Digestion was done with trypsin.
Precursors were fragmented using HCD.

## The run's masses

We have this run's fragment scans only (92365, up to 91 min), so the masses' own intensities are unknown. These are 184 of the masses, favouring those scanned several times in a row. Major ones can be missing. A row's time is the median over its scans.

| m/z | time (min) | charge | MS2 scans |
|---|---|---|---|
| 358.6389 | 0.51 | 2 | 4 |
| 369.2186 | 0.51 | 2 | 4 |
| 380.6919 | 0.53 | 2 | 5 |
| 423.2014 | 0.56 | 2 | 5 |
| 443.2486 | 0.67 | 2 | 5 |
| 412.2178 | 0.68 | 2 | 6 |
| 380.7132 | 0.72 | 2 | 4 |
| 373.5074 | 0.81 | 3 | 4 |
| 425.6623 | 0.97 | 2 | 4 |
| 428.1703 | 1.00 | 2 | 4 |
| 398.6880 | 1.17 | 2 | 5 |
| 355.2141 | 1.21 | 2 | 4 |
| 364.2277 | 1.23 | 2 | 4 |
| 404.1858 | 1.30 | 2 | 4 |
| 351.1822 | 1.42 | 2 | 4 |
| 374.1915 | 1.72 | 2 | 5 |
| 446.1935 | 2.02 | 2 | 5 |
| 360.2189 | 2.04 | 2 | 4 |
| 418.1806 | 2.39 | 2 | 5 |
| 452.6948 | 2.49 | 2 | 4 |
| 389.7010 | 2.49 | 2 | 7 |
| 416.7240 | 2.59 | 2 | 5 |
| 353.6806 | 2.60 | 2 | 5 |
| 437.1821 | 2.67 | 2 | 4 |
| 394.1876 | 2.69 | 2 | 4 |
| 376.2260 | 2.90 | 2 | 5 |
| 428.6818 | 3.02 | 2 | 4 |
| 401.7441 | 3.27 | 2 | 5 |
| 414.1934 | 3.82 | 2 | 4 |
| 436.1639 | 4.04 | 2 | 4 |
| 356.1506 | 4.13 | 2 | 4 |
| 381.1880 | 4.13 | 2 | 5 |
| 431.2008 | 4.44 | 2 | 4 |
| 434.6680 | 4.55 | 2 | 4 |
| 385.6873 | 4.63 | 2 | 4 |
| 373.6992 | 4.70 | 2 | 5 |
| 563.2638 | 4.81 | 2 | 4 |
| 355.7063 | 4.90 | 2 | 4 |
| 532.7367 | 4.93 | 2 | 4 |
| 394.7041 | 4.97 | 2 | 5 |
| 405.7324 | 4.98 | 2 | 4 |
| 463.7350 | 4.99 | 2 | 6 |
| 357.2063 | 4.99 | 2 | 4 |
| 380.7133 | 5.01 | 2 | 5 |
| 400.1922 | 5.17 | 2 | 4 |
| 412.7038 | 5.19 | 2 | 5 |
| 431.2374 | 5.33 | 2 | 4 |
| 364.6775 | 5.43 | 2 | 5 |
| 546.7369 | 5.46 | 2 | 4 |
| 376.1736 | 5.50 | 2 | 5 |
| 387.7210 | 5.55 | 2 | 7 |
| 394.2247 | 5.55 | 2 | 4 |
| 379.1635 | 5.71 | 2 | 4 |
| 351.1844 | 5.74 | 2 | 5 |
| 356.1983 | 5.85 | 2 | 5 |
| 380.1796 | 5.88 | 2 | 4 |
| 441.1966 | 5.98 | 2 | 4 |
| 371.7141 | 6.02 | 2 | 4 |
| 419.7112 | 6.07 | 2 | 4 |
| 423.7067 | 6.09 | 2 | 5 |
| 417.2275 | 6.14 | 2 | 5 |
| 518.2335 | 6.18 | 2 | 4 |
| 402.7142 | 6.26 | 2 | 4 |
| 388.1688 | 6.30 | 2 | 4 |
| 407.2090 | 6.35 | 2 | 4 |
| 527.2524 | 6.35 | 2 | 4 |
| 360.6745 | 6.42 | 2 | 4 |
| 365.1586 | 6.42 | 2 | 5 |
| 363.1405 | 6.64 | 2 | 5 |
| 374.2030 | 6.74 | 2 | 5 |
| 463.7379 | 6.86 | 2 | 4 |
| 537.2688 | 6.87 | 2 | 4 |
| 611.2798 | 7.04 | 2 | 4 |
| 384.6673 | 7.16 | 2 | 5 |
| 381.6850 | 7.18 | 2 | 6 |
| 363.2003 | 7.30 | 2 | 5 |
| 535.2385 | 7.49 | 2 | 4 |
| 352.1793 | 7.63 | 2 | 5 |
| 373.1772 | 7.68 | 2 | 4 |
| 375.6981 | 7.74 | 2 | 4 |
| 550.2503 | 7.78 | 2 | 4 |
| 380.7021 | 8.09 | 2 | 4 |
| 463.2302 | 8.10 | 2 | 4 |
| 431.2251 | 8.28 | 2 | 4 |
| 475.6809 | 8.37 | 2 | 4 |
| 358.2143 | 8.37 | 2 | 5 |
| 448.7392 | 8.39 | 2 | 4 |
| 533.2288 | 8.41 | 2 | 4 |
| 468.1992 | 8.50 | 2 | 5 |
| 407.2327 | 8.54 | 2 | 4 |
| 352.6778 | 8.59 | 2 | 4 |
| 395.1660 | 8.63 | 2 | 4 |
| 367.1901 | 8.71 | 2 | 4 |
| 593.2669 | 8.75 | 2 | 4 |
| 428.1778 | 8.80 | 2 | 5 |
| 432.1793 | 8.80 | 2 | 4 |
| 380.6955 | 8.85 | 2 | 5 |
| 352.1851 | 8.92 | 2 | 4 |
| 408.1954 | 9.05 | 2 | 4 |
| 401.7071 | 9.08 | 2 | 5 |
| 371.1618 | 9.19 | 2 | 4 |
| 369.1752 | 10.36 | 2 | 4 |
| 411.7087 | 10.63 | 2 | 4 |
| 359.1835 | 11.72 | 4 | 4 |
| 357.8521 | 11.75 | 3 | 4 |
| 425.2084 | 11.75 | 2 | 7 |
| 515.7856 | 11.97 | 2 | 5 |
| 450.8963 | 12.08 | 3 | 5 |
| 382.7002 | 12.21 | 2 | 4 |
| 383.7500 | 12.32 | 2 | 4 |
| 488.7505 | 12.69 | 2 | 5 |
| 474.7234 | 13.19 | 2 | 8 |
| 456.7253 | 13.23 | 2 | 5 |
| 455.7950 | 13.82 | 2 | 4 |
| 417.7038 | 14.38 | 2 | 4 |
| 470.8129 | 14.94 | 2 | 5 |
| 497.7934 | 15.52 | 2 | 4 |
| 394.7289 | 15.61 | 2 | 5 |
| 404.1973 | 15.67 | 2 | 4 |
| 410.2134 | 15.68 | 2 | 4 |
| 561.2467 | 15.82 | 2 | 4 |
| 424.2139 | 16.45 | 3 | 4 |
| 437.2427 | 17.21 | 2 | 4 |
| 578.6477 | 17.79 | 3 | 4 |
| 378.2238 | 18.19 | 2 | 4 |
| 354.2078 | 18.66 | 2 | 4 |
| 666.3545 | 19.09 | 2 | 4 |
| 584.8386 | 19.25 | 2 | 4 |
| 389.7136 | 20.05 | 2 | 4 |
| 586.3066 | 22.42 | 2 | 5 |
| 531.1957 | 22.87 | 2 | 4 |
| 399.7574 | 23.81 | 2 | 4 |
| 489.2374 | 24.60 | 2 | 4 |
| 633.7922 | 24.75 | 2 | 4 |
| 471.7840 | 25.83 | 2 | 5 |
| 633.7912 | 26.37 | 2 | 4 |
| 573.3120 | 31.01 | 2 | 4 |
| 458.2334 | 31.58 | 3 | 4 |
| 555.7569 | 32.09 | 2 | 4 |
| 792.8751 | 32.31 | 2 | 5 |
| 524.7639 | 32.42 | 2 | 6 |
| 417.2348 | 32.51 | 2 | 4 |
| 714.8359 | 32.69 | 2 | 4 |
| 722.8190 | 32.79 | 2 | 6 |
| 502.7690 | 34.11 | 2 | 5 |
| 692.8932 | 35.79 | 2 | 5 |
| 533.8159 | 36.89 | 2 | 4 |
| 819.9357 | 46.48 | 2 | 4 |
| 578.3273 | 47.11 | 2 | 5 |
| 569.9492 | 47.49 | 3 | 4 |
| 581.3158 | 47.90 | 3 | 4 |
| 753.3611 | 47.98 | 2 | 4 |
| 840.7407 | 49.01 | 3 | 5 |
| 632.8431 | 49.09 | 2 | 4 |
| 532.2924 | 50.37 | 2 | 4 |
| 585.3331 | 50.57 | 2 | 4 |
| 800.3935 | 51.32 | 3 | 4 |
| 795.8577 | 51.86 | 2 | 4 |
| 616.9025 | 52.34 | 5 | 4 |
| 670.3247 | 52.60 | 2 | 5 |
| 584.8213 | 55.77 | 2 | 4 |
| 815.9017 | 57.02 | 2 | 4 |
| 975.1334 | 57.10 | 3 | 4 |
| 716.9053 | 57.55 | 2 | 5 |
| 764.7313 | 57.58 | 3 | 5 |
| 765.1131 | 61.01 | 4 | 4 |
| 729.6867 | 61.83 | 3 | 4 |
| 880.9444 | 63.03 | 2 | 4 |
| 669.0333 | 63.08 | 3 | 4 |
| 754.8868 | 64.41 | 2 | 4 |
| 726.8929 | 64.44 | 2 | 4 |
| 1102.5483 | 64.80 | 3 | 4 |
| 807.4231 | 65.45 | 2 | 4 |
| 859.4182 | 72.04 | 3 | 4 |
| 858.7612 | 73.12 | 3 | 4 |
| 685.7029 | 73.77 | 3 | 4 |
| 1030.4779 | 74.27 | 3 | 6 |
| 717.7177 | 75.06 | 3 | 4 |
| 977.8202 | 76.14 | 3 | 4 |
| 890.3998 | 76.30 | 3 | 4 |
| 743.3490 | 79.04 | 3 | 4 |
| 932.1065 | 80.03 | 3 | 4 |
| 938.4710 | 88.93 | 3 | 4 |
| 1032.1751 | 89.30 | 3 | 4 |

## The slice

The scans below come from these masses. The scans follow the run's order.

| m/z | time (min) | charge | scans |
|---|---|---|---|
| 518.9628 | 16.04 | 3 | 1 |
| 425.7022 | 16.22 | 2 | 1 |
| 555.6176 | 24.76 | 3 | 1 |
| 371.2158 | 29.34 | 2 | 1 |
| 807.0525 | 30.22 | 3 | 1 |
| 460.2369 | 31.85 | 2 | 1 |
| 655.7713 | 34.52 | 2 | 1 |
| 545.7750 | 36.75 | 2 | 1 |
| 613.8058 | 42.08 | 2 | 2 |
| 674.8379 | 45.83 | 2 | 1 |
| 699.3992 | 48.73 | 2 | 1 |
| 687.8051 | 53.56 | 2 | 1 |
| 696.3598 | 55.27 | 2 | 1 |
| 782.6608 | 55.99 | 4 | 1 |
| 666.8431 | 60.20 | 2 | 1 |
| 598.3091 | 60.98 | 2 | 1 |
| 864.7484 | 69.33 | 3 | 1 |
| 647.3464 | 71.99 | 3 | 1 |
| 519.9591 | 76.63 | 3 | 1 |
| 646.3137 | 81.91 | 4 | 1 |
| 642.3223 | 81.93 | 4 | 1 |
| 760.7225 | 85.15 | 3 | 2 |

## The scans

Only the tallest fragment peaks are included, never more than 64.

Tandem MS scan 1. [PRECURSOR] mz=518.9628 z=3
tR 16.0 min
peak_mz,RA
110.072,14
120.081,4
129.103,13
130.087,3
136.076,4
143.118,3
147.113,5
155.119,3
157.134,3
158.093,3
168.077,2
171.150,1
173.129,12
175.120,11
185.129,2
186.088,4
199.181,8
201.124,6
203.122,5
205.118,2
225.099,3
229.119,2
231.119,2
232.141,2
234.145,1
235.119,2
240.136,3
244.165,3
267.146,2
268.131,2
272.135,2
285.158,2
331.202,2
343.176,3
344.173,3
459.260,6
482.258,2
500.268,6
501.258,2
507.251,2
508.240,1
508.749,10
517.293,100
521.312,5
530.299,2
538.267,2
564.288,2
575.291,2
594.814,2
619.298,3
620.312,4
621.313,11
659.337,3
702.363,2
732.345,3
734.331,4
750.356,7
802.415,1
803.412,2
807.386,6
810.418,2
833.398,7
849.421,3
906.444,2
Peak assignments: 175.120 y1+, 232.141 y2+, 459.260 y4+, 659.337 y6+, 508.749 y9++, 158.093 y1-NH3+, 199.181 a2+
Best hit: LIRREEVAENIGR (45%); or other (55%)

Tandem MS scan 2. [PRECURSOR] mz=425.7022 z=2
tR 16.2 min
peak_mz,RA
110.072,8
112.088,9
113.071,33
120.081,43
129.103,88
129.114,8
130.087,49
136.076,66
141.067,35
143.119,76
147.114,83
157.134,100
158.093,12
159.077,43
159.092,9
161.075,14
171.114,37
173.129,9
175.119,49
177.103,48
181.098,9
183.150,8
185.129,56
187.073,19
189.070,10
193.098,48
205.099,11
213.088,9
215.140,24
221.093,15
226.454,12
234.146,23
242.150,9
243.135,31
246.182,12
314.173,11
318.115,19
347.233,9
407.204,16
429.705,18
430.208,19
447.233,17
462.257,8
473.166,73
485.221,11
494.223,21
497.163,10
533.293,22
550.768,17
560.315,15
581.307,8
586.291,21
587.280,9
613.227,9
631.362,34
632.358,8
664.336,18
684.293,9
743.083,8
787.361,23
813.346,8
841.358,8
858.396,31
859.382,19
Peak assignments: 147.114 y1+, 234.146 y2+, 347.233 y3+, 462.257 y4+, 533.293 y5+, 664.336 y6+, 187.073 b2+, 318.115 b3+, 129.103 y1-H2O+, 130.087 y1-NH3+, 159.077 a2+
Best hit: GEMADLSK (99%)

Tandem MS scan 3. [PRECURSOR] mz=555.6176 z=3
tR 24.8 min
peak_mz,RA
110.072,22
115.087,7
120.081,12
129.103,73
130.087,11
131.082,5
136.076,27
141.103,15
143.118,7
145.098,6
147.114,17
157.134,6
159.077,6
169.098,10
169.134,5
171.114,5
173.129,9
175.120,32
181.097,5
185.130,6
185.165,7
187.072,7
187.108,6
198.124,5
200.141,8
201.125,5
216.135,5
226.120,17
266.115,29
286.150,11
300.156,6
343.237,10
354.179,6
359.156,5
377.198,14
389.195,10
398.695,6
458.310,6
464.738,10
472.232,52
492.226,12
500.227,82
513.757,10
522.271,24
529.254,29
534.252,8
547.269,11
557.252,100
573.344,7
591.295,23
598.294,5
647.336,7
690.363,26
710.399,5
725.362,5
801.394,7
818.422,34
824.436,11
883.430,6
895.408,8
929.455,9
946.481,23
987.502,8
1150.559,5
Peak assignments: 175.120 y1+, 458.310 y4+, 573.344 y5+, 710.399 y6+, 824.436 y7+, 987.502 y8+, 1150.559 y9+, 725.362 y12++, 216.135 b2+, 198.124 b2-H2O+, 110.072 immonium H, 136.076 immonium Y
Best hit: SKGELYYNHDLGIR (90%)

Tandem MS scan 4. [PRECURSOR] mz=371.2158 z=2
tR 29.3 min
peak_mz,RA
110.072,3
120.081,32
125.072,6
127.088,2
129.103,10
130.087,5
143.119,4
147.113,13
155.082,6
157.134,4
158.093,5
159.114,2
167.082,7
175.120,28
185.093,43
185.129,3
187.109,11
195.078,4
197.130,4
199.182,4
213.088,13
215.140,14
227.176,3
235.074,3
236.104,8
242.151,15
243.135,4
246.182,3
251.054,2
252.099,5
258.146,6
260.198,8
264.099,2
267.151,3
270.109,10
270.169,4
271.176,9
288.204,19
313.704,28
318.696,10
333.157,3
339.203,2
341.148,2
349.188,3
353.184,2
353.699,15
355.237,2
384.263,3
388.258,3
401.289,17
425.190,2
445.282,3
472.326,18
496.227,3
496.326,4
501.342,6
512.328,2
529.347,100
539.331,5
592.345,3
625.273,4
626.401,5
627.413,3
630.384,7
Peak assignments: 175.120 y1+, 288.204 y2+, 401.289 y3+, 472.326 y4+, 529.347 y5+, 626.401 y6+, 313.704 y6++, 213.088 b2+, 270.109 b3+, 341.148 b4+, 158.093 y1-NH3+, 271.176 y2-NH3+, 384.263 y3-NH3+, 195.078 b2-H2O+, 252.099 b3-H2O+, 185.093 a2+, 127.088 int PG-CO, 155.082 int PG, 157.134 int AL-CO, 185.129 int AL, 199.182 int LL-CO, 227.176 int LL, 242.151 int GAL, 339.203 int PGAL, 355.237 int GALL
Best hit: DPGALLR (99%)

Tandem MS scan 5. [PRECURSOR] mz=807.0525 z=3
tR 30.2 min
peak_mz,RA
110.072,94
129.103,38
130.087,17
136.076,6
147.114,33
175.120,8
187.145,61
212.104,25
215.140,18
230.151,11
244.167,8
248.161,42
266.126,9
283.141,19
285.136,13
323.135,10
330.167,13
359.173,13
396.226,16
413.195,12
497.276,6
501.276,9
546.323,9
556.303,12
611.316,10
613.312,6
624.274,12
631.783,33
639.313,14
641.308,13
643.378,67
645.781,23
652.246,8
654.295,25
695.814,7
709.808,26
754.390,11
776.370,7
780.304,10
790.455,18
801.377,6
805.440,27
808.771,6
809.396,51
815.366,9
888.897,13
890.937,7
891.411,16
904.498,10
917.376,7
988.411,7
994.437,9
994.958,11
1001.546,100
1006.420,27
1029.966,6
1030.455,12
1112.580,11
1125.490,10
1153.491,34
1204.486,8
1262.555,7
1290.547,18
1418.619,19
Peak assignments: 147.114 y1+, 248.161 y2+, 546.323 y6+, 643.378 y7+, 790.455 y8+, 904.498 y9+, 1001.546 y10+, 501.276 y10++, 890.937 y16++, 994.958 y18++, 215.140 b2+, 330.167 b3+, 639.313 b6+, 776.370 b7+, 891.411 b8+, 1006.420 b9+, 1153.491 b10+, 1290.547 b11+, 645.781 b11++, 1418.619 b12+, 709.808 b12++, 815.366 b14++, 888.897 b15++, 994.437 b18++, 1029.966 b19++, 129.103 y1-H2O+, 130.087 y1-NH3+, 230.151 y2-H2O+, 1112.580 y11-NH3+, 556.303 y11-H2O++, 988.411 b9-H2O+, 187.145 a2+, 611.316 a6+, 1262.555 a11+, 801.377 parent-NH3+++, 212.104 int PN, 266.126 int HQ, 283.141 int PGGA, 285.136 int FH, 359.173 int PNF, 396.226 int PGGAI, 413.195 int FHQ, 497.276 int PGGAIT, 110.072 immonium H
Best hit: TLDTAHHDDFHQPNFPGGAITK (75%); or other (25%)

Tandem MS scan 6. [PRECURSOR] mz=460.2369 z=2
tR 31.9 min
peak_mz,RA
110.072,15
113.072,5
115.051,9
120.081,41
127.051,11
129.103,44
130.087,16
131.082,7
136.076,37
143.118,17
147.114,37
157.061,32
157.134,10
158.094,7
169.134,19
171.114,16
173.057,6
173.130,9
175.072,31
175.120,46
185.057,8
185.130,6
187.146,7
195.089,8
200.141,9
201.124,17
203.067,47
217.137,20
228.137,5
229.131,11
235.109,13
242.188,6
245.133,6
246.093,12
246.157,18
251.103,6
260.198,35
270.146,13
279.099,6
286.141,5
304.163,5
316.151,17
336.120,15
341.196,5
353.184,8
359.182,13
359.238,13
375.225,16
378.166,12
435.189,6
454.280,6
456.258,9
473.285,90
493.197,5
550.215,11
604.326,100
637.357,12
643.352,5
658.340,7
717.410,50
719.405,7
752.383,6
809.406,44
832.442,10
Peak assignments: 175.120 y1+, 246.157 y2+, 359.238 y3+, 473.285 y4+, 604.326 y5+, 717.410 y6+, 832.442 y7+, 203.067 b2+, 316.151 b3+, 158.094 y1-NH3+, 229.131 y2-NH3+, 456.258 y4-NH3+, 185.057 b2-H2O+, 175.072 a2+
Best hit: SDLMNIAR (99%)

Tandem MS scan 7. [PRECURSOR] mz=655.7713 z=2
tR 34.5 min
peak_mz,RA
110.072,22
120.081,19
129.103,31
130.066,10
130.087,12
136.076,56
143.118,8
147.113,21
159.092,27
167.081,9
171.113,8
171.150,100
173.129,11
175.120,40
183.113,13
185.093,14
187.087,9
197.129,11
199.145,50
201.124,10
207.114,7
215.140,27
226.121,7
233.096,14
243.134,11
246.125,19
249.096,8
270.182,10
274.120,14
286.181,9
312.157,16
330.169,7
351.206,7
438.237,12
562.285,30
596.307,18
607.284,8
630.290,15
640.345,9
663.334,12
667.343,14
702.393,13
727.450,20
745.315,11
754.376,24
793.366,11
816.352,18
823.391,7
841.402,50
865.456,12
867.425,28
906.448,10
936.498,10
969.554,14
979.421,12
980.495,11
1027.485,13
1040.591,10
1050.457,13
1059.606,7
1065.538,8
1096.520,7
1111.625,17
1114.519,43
Peak assignments: 175.120 y1+, 630.290 y4+, 745.315 y5+, 816.352 y6+, 979.421 y7+, 1050.457 y8+, 233.096 a2+, 136.076 immonium Y
Best hit: EMAYADYYER (99%)
Probable co-eluting peptide: VVAAGANPIQITR (2+, m/z 655.38): 199.145 b2+, 270.182 b3+, 727.450 y6+, 969.554 y9+, 1040.591 y10+, 1111.625 y11+

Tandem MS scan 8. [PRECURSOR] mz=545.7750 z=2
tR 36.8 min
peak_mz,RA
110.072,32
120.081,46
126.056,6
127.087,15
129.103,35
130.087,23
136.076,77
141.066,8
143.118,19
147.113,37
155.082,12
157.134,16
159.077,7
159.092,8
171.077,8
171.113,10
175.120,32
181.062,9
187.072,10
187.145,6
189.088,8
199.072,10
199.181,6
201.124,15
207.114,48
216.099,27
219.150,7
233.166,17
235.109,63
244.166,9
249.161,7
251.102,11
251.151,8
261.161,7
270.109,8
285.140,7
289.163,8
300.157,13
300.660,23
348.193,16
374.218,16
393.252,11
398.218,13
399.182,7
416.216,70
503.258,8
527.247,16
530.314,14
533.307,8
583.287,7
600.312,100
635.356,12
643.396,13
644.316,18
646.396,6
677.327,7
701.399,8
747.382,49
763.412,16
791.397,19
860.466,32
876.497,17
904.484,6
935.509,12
Peak assignments: 147.113 y1+, 416.216 y4+, 791.397 y7+, 904.484 y8+, 187.072 b2+, 300.157 b3+, 129.103 y1-H2O+, 130.087 y1-NH3+, 527.247 y5-H2O+, 159.077 a2+, 270.109 int PGD, 120.081 immonium F
Best hit: ADLFVEPGDK (95%); or ADIFVEPGDK (5%)
The sequence fits with Ile and with Leu.

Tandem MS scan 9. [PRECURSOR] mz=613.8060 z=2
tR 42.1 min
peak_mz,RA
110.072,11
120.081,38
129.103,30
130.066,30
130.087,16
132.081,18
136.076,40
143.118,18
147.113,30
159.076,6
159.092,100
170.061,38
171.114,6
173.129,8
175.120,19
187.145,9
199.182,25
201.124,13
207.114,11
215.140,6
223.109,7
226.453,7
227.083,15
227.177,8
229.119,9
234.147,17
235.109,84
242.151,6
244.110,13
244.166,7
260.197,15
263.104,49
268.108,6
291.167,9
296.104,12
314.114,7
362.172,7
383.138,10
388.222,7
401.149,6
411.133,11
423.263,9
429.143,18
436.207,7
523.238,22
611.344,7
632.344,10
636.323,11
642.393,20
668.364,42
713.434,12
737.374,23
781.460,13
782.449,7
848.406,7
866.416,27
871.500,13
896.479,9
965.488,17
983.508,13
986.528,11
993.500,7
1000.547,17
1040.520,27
Peak assignments: 147.113 y1+, 260.197 y2+, 423.263 y3+, 611.344 y5+, 668.364 y6+, 781.460 y7+, 896.479 y8+, 983.508 y9+, 1040.520 y10+, 244.110 b2+, 129.103 y1-H2O+, 130.087 y1-NH3+, 965.488 y9-H2O+, 136.076 immonium Y, 159.092 immonium W
Best hit: WGSDIGSTYLK (99%)

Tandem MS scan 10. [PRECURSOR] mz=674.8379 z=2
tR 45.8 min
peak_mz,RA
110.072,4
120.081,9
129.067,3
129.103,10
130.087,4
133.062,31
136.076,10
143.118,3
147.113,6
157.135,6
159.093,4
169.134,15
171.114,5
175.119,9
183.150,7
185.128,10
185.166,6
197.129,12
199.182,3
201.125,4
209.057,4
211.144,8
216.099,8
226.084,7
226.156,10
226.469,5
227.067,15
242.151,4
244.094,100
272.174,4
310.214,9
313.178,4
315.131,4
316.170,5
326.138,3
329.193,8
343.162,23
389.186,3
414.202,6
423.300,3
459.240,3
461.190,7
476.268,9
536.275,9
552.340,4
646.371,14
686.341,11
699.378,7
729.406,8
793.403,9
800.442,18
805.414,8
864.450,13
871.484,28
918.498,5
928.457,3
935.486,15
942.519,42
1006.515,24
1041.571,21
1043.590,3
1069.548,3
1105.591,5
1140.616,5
Peak assignments: 175.119 y1+, 272.174 y2+, 329.193 y3+, 476.268 y4+, 646.371 y6+, 793.403 y7+, 864.450 y8+, 935.486 y9+, 1006.515 y10+, 1105.591 y11+, 244.094 b2+, 343.162 b3+, 414.202 b4+, 459.240 y4-NH3+, 729.406 y7-CH4SO+, 800.442 y8-CH4SO+, 871.484 y9-CH4SO+, 942.519 y10-CH4SO+, 226.084 b2-H2O+, 227.067 b2-NH3+, 326.138 b3-NH3+, 216.099 a2+, 143.118 int VA-CO, 171.114 int VA, 242.151 int VAA, 389.186 int AM[Oxidation]GI, 120.081 immonium F
Best hit: DQVAAAM[Oxidation]GIFGPR (99%)

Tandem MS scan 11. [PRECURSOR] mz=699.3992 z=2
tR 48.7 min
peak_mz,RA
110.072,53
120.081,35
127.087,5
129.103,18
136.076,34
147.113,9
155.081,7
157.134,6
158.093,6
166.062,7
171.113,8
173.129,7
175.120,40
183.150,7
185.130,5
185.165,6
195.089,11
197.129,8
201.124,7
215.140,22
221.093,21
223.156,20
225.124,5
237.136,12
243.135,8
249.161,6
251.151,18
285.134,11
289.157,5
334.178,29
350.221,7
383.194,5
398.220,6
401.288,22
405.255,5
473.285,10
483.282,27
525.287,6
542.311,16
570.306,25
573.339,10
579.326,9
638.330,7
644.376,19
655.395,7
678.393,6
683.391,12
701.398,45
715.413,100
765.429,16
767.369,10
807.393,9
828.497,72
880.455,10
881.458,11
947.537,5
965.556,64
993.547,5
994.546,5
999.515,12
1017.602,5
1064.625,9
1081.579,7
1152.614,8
Peak assignments: 175.120 y1+, 401.288 y3+, 573.339 y5+, 644.376 y6+, 715.413 y7+, 828.497 y8+, 965.556 y9+, 483.282 y9++, 1064.625 y10+, 221.093 b2+, 334.178 b3+, 570.306 b5+, 683.391 b6+, 158.093 y1-NH3+, 947.537 y9-H2O+, 542.311 a5+, 655.395 a6+, 157.134 int IA-CO, 171.113 int GL, 185.130 int IA, 223.156 int HI-CO, 237.136 int VH, 251.151 int HI, 350.221 int LVH, 110.072 immonium H, 136.076 immonium Y
Best hit: YGLVHIAAGDLLR (99%)

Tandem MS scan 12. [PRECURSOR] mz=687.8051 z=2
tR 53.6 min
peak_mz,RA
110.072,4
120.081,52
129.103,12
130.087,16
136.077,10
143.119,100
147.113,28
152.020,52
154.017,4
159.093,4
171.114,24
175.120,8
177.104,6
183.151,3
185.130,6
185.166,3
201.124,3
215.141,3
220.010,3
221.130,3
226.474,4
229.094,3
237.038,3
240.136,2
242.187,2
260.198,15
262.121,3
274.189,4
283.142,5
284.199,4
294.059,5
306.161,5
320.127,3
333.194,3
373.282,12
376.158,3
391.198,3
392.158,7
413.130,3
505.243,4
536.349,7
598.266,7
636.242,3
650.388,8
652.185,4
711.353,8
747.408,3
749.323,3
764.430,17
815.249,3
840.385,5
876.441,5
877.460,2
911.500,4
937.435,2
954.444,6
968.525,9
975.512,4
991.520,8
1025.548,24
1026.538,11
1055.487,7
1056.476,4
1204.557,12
Peak assignments: 175.120 y1+, 306.161 y2+, 598.266 y4+, 711.353 y5+, 840.385 y6+, 954.444 y7+, 1055.487 y8+, 320.127 b3+, 120.081 immonium F, 136.077 immonium Y
Best hit: DGFTNELYEMR (99%)

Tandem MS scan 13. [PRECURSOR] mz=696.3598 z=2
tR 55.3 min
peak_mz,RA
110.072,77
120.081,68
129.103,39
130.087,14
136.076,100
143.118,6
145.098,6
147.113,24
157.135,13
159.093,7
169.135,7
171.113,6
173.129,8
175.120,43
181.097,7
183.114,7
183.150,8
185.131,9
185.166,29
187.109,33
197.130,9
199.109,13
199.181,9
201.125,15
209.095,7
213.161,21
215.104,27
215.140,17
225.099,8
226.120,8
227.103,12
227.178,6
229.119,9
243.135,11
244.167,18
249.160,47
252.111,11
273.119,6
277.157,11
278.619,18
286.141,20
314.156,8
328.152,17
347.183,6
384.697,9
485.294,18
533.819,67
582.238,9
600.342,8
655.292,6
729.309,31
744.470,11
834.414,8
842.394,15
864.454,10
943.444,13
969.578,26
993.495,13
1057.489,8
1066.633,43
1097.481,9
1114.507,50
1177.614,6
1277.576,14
Peak assignments: 147.113 y1+, 864.454 y8+, 993.495 y9+, 1177.614 y11+, 215.104 b2+, 286.141 b3+, 129.103 y1-H2O+, 130.087 y1-NH3+, 201.125 y2-NH3+, 187.109 a2+
Best hit: DVALEEMTLATAK (90%)

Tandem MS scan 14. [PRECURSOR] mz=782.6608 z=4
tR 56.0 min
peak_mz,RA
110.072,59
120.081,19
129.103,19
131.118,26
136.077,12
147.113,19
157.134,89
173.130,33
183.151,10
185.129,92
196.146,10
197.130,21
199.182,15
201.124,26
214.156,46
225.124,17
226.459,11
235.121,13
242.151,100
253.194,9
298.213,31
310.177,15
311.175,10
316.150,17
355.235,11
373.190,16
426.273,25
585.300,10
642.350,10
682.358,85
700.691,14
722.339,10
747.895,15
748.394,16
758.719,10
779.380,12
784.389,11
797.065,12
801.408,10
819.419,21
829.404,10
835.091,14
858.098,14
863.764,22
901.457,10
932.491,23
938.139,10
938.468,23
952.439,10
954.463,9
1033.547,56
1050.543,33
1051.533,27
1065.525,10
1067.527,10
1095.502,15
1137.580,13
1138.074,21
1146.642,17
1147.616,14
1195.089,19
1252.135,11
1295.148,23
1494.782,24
Peak assignments: 147.113 y1+, 310.177 y2+, 585.300 y4+, 682.358 y5+, 819.419 y6+, 932.491 y7+, 1033.547 y8+, 1146.642 y9+, 642.350 y10++, 1494.782 y12+, 747.895 y12++, 1050.543 y17++, 700.691 y17+++, 1137.580 y19++, 758.719 y19+++, 1195.089 y20++, 797.065 y20+++, 1295.148 y22++, 863.764 y22+++, 901.457 y23+++, 185.129 b2+, 298.213 b3+, 426.273 b4+, 129.103 y1-H2O+, 157.134 a2+, 173.130 int IS-CO, 201.124 int IS, 214.156 int IQ-CO, 235.121 int PH, 242.151 int IQ, 316.150 int SLD, 355.235 int LIQ, 373.190 int PFQ, 110.072 immonium H, 120.081 immonium F, 136.077 immonium Y, 748.394 y12++ isotope, 1138.074 y19++ isotope
Best hit: ALIQISLDSSPHEELPNHLTLHPFQYK (99%)

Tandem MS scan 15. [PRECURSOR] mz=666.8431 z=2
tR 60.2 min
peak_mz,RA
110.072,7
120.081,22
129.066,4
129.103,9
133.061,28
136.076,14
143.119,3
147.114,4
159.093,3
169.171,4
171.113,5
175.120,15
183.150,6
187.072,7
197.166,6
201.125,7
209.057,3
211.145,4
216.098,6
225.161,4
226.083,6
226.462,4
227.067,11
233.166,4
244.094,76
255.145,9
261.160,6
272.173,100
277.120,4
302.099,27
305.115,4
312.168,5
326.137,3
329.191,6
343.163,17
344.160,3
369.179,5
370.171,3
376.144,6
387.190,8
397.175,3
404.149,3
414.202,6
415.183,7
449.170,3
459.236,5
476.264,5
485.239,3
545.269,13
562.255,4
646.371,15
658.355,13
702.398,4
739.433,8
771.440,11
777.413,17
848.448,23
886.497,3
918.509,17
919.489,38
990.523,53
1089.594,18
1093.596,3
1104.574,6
Compared with scan 10, this peptide measures about 15.99 Da lighter. Shared peaks include scan 10's b2+, b3+, b4+, y1+, y2+, y4+ and y6+. Shifted by that mass: scan 10's y7+ to 777.413, y8+ to 848.448, y9+ to 919.489, y10+ to 990.523, y11+ to 1089.594.
Peak assignments: 175.120 y1+, 272.173 y2+, 476.264 y4+, 646.371 y6+, 777.413 y7+, 848.448 y8+, 919.489 y9+, 990.523 y10+, 1089.594 y11+, 244.094 b2+, 343.163 b3+, 414.202 b4+, 485.239 b5+, 255.145 y2-NH3+, 312.168 y3-NH3+, 459.236 y4-NH3+, 226.083 b2-H2O+, 227.067 b2-NH3+, 326.137 b3-NH3+, 397.175 b4-NH3+, 216.098 a2+, 143.119 int VA-CO, 171.113 int VA, 233.166 int IF-CO, 261.160 int IF, 120.081 immonium F
Best hit: DQVAAAMGIFGPR (99%)

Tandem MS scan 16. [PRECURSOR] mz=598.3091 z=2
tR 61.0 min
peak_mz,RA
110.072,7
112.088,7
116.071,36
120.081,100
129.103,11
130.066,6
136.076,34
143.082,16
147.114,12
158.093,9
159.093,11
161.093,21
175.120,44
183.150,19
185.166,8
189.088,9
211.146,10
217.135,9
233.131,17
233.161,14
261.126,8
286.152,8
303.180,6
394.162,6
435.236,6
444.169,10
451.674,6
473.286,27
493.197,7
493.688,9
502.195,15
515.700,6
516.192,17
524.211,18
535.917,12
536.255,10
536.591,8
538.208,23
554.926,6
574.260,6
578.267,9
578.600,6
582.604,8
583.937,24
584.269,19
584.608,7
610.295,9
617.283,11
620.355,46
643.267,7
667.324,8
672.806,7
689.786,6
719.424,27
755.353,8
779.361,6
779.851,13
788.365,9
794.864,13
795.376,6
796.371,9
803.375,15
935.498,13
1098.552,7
Peak assignments: 175.120 y1+, 303.180 y2+, 473.286 y4+, 620.355 y5+, 719.424 y6+, 935.498 y8+, 1098.552 y9+, 261.126 b2+, 158.093 y1-NH3+, 286.152 y2-NH3+, 233.131 a2+, 112.088 immonium R-NH3, 120.081 immonium F, 136.076 immonium Y
Best hit: PYSEVFGLQR (50%); or PYSEVFGIQR (50%)
The sequence fits with Ile and with Leu.

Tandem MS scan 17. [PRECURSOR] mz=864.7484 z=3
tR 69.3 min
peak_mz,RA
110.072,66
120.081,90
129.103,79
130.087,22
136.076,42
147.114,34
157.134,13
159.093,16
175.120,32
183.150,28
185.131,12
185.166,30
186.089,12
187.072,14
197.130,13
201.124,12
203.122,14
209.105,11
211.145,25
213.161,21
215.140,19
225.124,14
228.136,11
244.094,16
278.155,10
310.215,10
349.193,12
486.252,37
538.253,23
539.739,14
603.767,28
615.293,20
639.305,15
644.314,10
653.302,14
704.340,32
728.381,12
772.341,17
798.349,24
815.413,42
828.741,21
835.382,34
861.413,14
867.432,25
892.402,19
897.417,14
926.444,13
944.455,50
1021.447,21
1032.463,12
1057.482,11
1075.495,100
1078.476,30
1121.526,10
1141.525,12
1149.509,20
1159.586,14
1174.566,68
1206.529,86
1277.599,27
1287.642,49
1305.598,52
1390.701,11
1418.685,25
Peak assignments: 147.114 y1+, 278.155 y2+, 349.193 y3+, 486.252 y4+, 615.293 y5+, 728.381 y6+, 815.413 y7+, 944.455 y8+, 1075.495 y9+, 538.253 y9++, 1174.566 y10+, 1287.642 y11+, 704.340 b6+, 835.382 b7+, 892.402 b8+, 1021.447 b9+, 1078.476 b10+, 539.739 b10++, 1149.509 b11+, 1206.529 b12+, 603.767 b12++, 1305.598 b13+, 653.302 b13++, 1418.685 b14+, 129.103 y1-H2O+, 130.087 y1-NH3+, 926.444 y8-H2O+, 1057.482 y9-H2O+, 1277.599 a13+, 185.166 int VL-CO, 186.089 int GAG, 187.072 int GE, 201.124 int SL, 209.105 int HA, 213.161 int VL, 228.136 int AGV, 244.094 int GEG, 110.072 immonium H, 120.081 immonium F
Best hit: ERDGFVMGEGAGVLVMESLEHAMK (99%)

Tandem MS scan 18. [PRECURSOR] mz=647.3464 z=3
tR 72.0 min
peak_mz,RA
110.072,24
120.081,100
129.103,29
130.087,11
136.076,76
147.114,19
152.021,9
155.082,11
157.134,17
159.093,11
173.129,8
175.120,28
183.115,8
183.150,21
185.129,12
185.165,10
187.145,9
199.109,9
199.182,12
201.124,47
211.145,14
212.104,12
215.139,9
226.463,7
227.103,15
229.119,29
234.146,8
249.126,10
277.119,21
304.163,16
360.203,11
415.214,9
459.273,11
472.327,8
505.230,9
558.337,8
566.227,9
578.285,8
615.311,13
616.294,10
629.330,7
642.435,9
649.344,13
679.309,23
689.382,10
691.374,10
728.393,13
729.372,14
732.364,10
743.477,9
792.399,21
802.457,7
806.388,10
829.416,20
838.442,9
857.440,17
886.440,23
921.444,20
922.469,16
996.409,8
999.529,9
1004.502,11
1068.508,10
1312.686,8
Peak assignments: 175.120 y1+, 732.364 y7+, 829.416 y8+, 415.214 y8++, 886.440 y9+, 999.529 y10+, 729.372 b8+
Best hit: MDAAGVALVLIGPGSVDQAR (90%)

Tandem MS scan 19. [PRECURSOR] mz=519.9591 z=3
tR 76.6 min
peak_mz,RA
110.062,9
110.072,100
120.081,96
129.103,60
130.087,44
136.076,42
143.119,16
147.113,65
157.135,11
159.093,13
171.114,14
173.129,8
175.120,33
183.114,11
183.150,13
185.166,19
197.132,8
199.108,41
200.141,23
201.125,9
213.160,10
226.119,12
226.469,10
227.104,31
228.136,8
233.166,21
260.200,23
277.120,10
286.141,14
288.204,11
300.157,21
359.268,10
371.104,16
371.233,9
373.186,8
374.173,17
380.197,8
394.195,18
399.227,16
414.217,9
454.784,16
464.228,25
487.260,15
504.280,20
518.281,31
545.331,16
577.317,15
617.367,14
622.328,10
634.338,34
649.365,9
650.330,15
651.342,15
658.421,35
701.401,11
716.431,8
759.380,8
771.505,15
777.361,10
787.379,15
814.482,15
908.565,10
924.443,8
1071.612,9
Peak assignments: 147.113 y1+, 260.200 y2+, 359.268 y3+, 545.331 y5+, 658.421 y6+, 771.505 y7+, 908.565 y8+, 454.784 y8++, 1071.612 y9+, 227.104 b2+, 374.173 b3+, 487.260 b4+, 650.330 b5+, 787.379 b6+, 394.195 b6++, 129.103 y1-H2O+, 130.087 y1-NH3+, 199.108 a2+, 622.328 a5+, 143.119 int LG-CO, 171.114 int LG, 185.166 int VI-CO, 213.160 int VI, 277.120 int EF, 286.141 int GEV, 300.157 int LGE, 399.227 int LGEV, 414.217 int LYH, 110.072 immonium H, 120.081 immonium F, 136.076 immonium Y
Best hit: PEFLYHILGEVIK (99%)

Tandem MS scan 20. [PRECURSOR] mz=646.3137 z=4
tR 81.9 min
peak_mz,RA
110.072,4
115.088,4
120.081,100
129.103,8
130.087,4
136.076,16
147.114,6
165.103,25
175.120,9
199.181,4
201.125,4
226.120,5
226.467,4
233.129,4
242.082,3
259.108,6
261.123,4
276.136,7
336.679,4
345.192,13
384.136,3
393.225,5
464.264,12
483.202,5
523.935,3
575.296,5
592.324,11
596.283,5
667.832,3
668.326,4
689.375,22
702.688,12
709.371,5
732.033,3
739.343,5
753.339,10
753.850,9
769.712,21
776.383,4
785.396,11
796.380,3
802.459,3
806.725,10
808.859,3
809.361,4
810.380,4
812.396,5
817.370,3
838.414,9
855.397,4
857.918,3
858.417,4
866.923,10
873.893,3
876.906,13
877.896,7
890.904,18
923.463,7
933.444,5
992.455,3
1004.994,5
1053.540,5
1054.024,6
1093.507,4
Peak assignments: 175.120 y1+, 393.225 y3+, 464.264 y4+, 592.324 y5+, 689.375 y6+, 345.192 y6++, 802.459 y7+, 785.396 y14++, 866.923 y15++, 923.463 y16++, 1004.994 y17++, 1053.540 y18++, 276.136 b2+, 575.296 y5-NH3+, 336.679 y6-NH3++, 776.383 y14-H2O++, 857.918 y15-H2O++, 858.417 y15-NH3++, 259.108 b2-NH3+, 1093.507 b10-NH3+, 226.120 int PQ, 233.129 int PY-CO, 261.123 int PY, 120.081 immonium F, 136.076 immonium Y
Best hit: FQGGSPYIYPLYGLGELPQAFAR plus a calcium ion in place of two protons (+37.947 Da), site not determined (90%)

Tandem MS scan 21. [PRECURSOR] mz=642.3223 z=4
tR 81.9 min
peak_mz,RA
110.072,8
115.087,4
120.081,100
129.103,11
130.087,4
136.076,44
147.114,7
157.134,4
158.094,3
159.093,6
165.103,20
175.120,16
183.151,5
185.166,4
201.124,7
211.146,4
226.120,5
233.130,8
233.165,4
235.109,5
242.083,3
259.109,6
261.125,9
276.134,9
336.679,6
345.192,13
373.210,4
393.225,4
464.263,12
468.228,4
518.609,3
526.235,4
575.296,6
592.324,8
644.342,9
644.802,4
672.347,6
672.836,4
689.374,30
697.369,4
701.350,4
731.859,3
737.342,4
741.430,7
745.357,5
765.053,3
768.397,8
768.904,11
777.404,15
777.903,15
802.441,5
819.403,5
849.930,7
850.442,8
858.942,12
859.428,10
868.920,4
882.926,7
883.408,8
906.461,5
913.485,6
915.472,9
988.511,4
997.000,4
Compared with scan 20, the neutral mass is about 15.97 Da lighter. The peaks in common include scan 20's b2+, y1+, y3+, y4+, y5+, y6+, y6++ and y7+. Moved by the same mass, divided by the ion's charge: scan 20's y14++ to 777.404, y15++ to 858.942, y16++ to 915.472, y17++ to 997.000.
Peak assignments: 175.120 y1+, 393.225 y3+, 464.263 y4+, 592.324 y5+, 689.374 y6+, 345.192 y6++, 802.441 y7+, 672.347 y12++, 777.404 y14++, 858.942 y15++, 915.472 y16++, 997.000 y17++, 276.134 b2+, 158.094 y1-NH3+, 575.296 y5-NH3+, 336.679 y6-NH3++, 768.397 y14-H2O++, 768.904 y14-NH3++, 849.930 y15-H2O++, 850.442 y15-NH3++, 906.461 y16-H2O++, 988.511 y17-NH3++, 259.109 b2-NH3+, 183.151 int PL-CO, 211.146 int PL, 226.120 int PQ, 233.130 int PY-CO, 261.125 int PY, 120.081 immonium F, 136.076 immonium Y, 777.903 y14++ isotope
Best hit: FQGGSPYIYPLYGLGELPQAFAR with a sodium ion in place of a proton (+21.982 Da) (unlocalised) (90%)

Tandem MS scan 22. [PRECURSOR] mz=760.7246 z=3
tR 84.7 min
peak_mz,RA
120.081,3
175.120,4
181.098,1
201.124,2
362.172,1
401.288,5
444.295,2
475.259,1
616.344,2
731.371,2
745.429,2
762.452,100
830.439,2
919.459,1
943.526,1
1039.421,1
Peak assignments: 175.120 y1+, 919.459 y15++, 201.124 a2+, 120.081 immonium F
Best hit: DITLGFVDLLRDDFIEQDR (60%); or other (40%)

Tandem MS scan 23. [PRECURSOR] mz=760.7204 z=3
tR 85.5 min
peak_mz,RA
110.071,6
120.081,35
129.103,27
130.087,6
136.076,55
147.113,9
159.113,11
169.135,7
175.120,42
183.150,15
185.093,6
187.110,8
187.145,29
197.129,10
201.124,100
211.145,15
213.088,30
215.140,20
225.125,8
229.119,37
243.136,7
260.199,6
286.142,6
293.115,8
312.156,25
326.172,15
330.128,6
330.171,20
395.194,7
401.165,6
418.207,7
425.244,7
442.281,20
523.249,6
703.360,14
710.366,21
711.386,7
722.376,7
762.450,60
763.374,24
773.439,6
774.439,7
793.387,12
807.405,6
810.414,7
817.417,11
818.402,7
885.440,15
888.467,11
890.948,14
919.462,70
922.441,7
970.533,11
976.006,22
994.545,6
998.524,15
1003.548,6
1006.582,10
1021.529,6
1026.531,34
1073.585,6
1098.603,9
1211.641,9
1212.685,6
Peak assignments: 175.120 y1+, 418.207 y3+, 807.405 y6+, 922.441 y7+, 710.366 y11++, 817.417 y13++, 890.948 y14++, 919.462 y15++, 976.006 y16++, 1026.531 y17++, 229.119 b2+, 330.171 b3+, 312.156 b3-H2O+, 425.244 b4-H2O+, 201.124 a2+, 187.145 int IT-CO, 197.129 int IT-H2O, 215.140 int IT, 225.125 int IE-H2O, 243.136 int IE, 120.081 immonium F
Best hit: DITLGFVDLLRDDFIEQDR (99%)

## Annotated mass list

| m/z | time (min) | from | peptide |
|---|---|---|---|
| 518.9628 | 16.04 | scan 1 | LIRREEVAENIGR (only a guess) |
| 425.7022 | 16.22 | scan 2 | GEMADLSK |
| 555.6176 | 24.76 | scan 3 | SKGELYYNHDLGIR |
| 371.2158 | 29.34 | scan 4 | DPGALLR |
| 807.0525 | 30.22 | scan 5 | TLDTAHHDDFHQPNFPGGAITK (uncertain) |
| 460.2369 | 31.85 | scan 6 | SDLMNIAR |
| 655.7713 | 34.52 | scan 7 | EMAYADYYER |
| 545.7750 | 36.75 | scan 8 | ADLFVEPGDK |
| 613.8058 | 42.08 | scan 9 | WGSDIGSTYLK |
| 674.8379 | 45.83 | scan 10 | DQVAAAM[Oxidation]GIFGPR |
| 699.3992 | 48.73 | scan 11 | YGLVHIAAGDLLR |
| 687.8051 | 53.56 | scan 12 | DGFTNELYEMR |
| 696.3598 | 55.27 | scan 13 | DVALEEMTLATAK |
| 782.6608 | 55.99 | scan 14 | ALIQISLDSSPHEELPNHLTLHPFQYK |
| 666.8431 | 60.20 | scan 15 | DQVAAAMGIFGPR |
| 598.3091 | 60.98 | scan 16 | PYSEVFGLQR (I or L uncertain) |
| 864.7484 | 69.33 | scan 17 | ERDGFVMGEGAGVLVMESLEHAMK |
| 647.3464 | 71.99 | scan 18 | MDAAGVALVLIGPGSVDQAR |
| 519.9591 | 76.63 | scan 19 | PEFLYHILGEVIK |
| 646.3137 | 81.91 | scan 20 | FQGGSPYIYPLYGLGELPQAFAR with a calcium ion in place of two protons (+37.947 Da) (unlocalised) |
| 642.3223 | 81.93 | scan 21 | FQGGSPYIYPLYGLGELPQAFAR, carrying a sodium ion in place of a proton (+21.982 Da) at an undetermined site |
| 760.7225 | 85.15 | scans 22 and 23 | DITLGFVDLLRDDFIEQDR |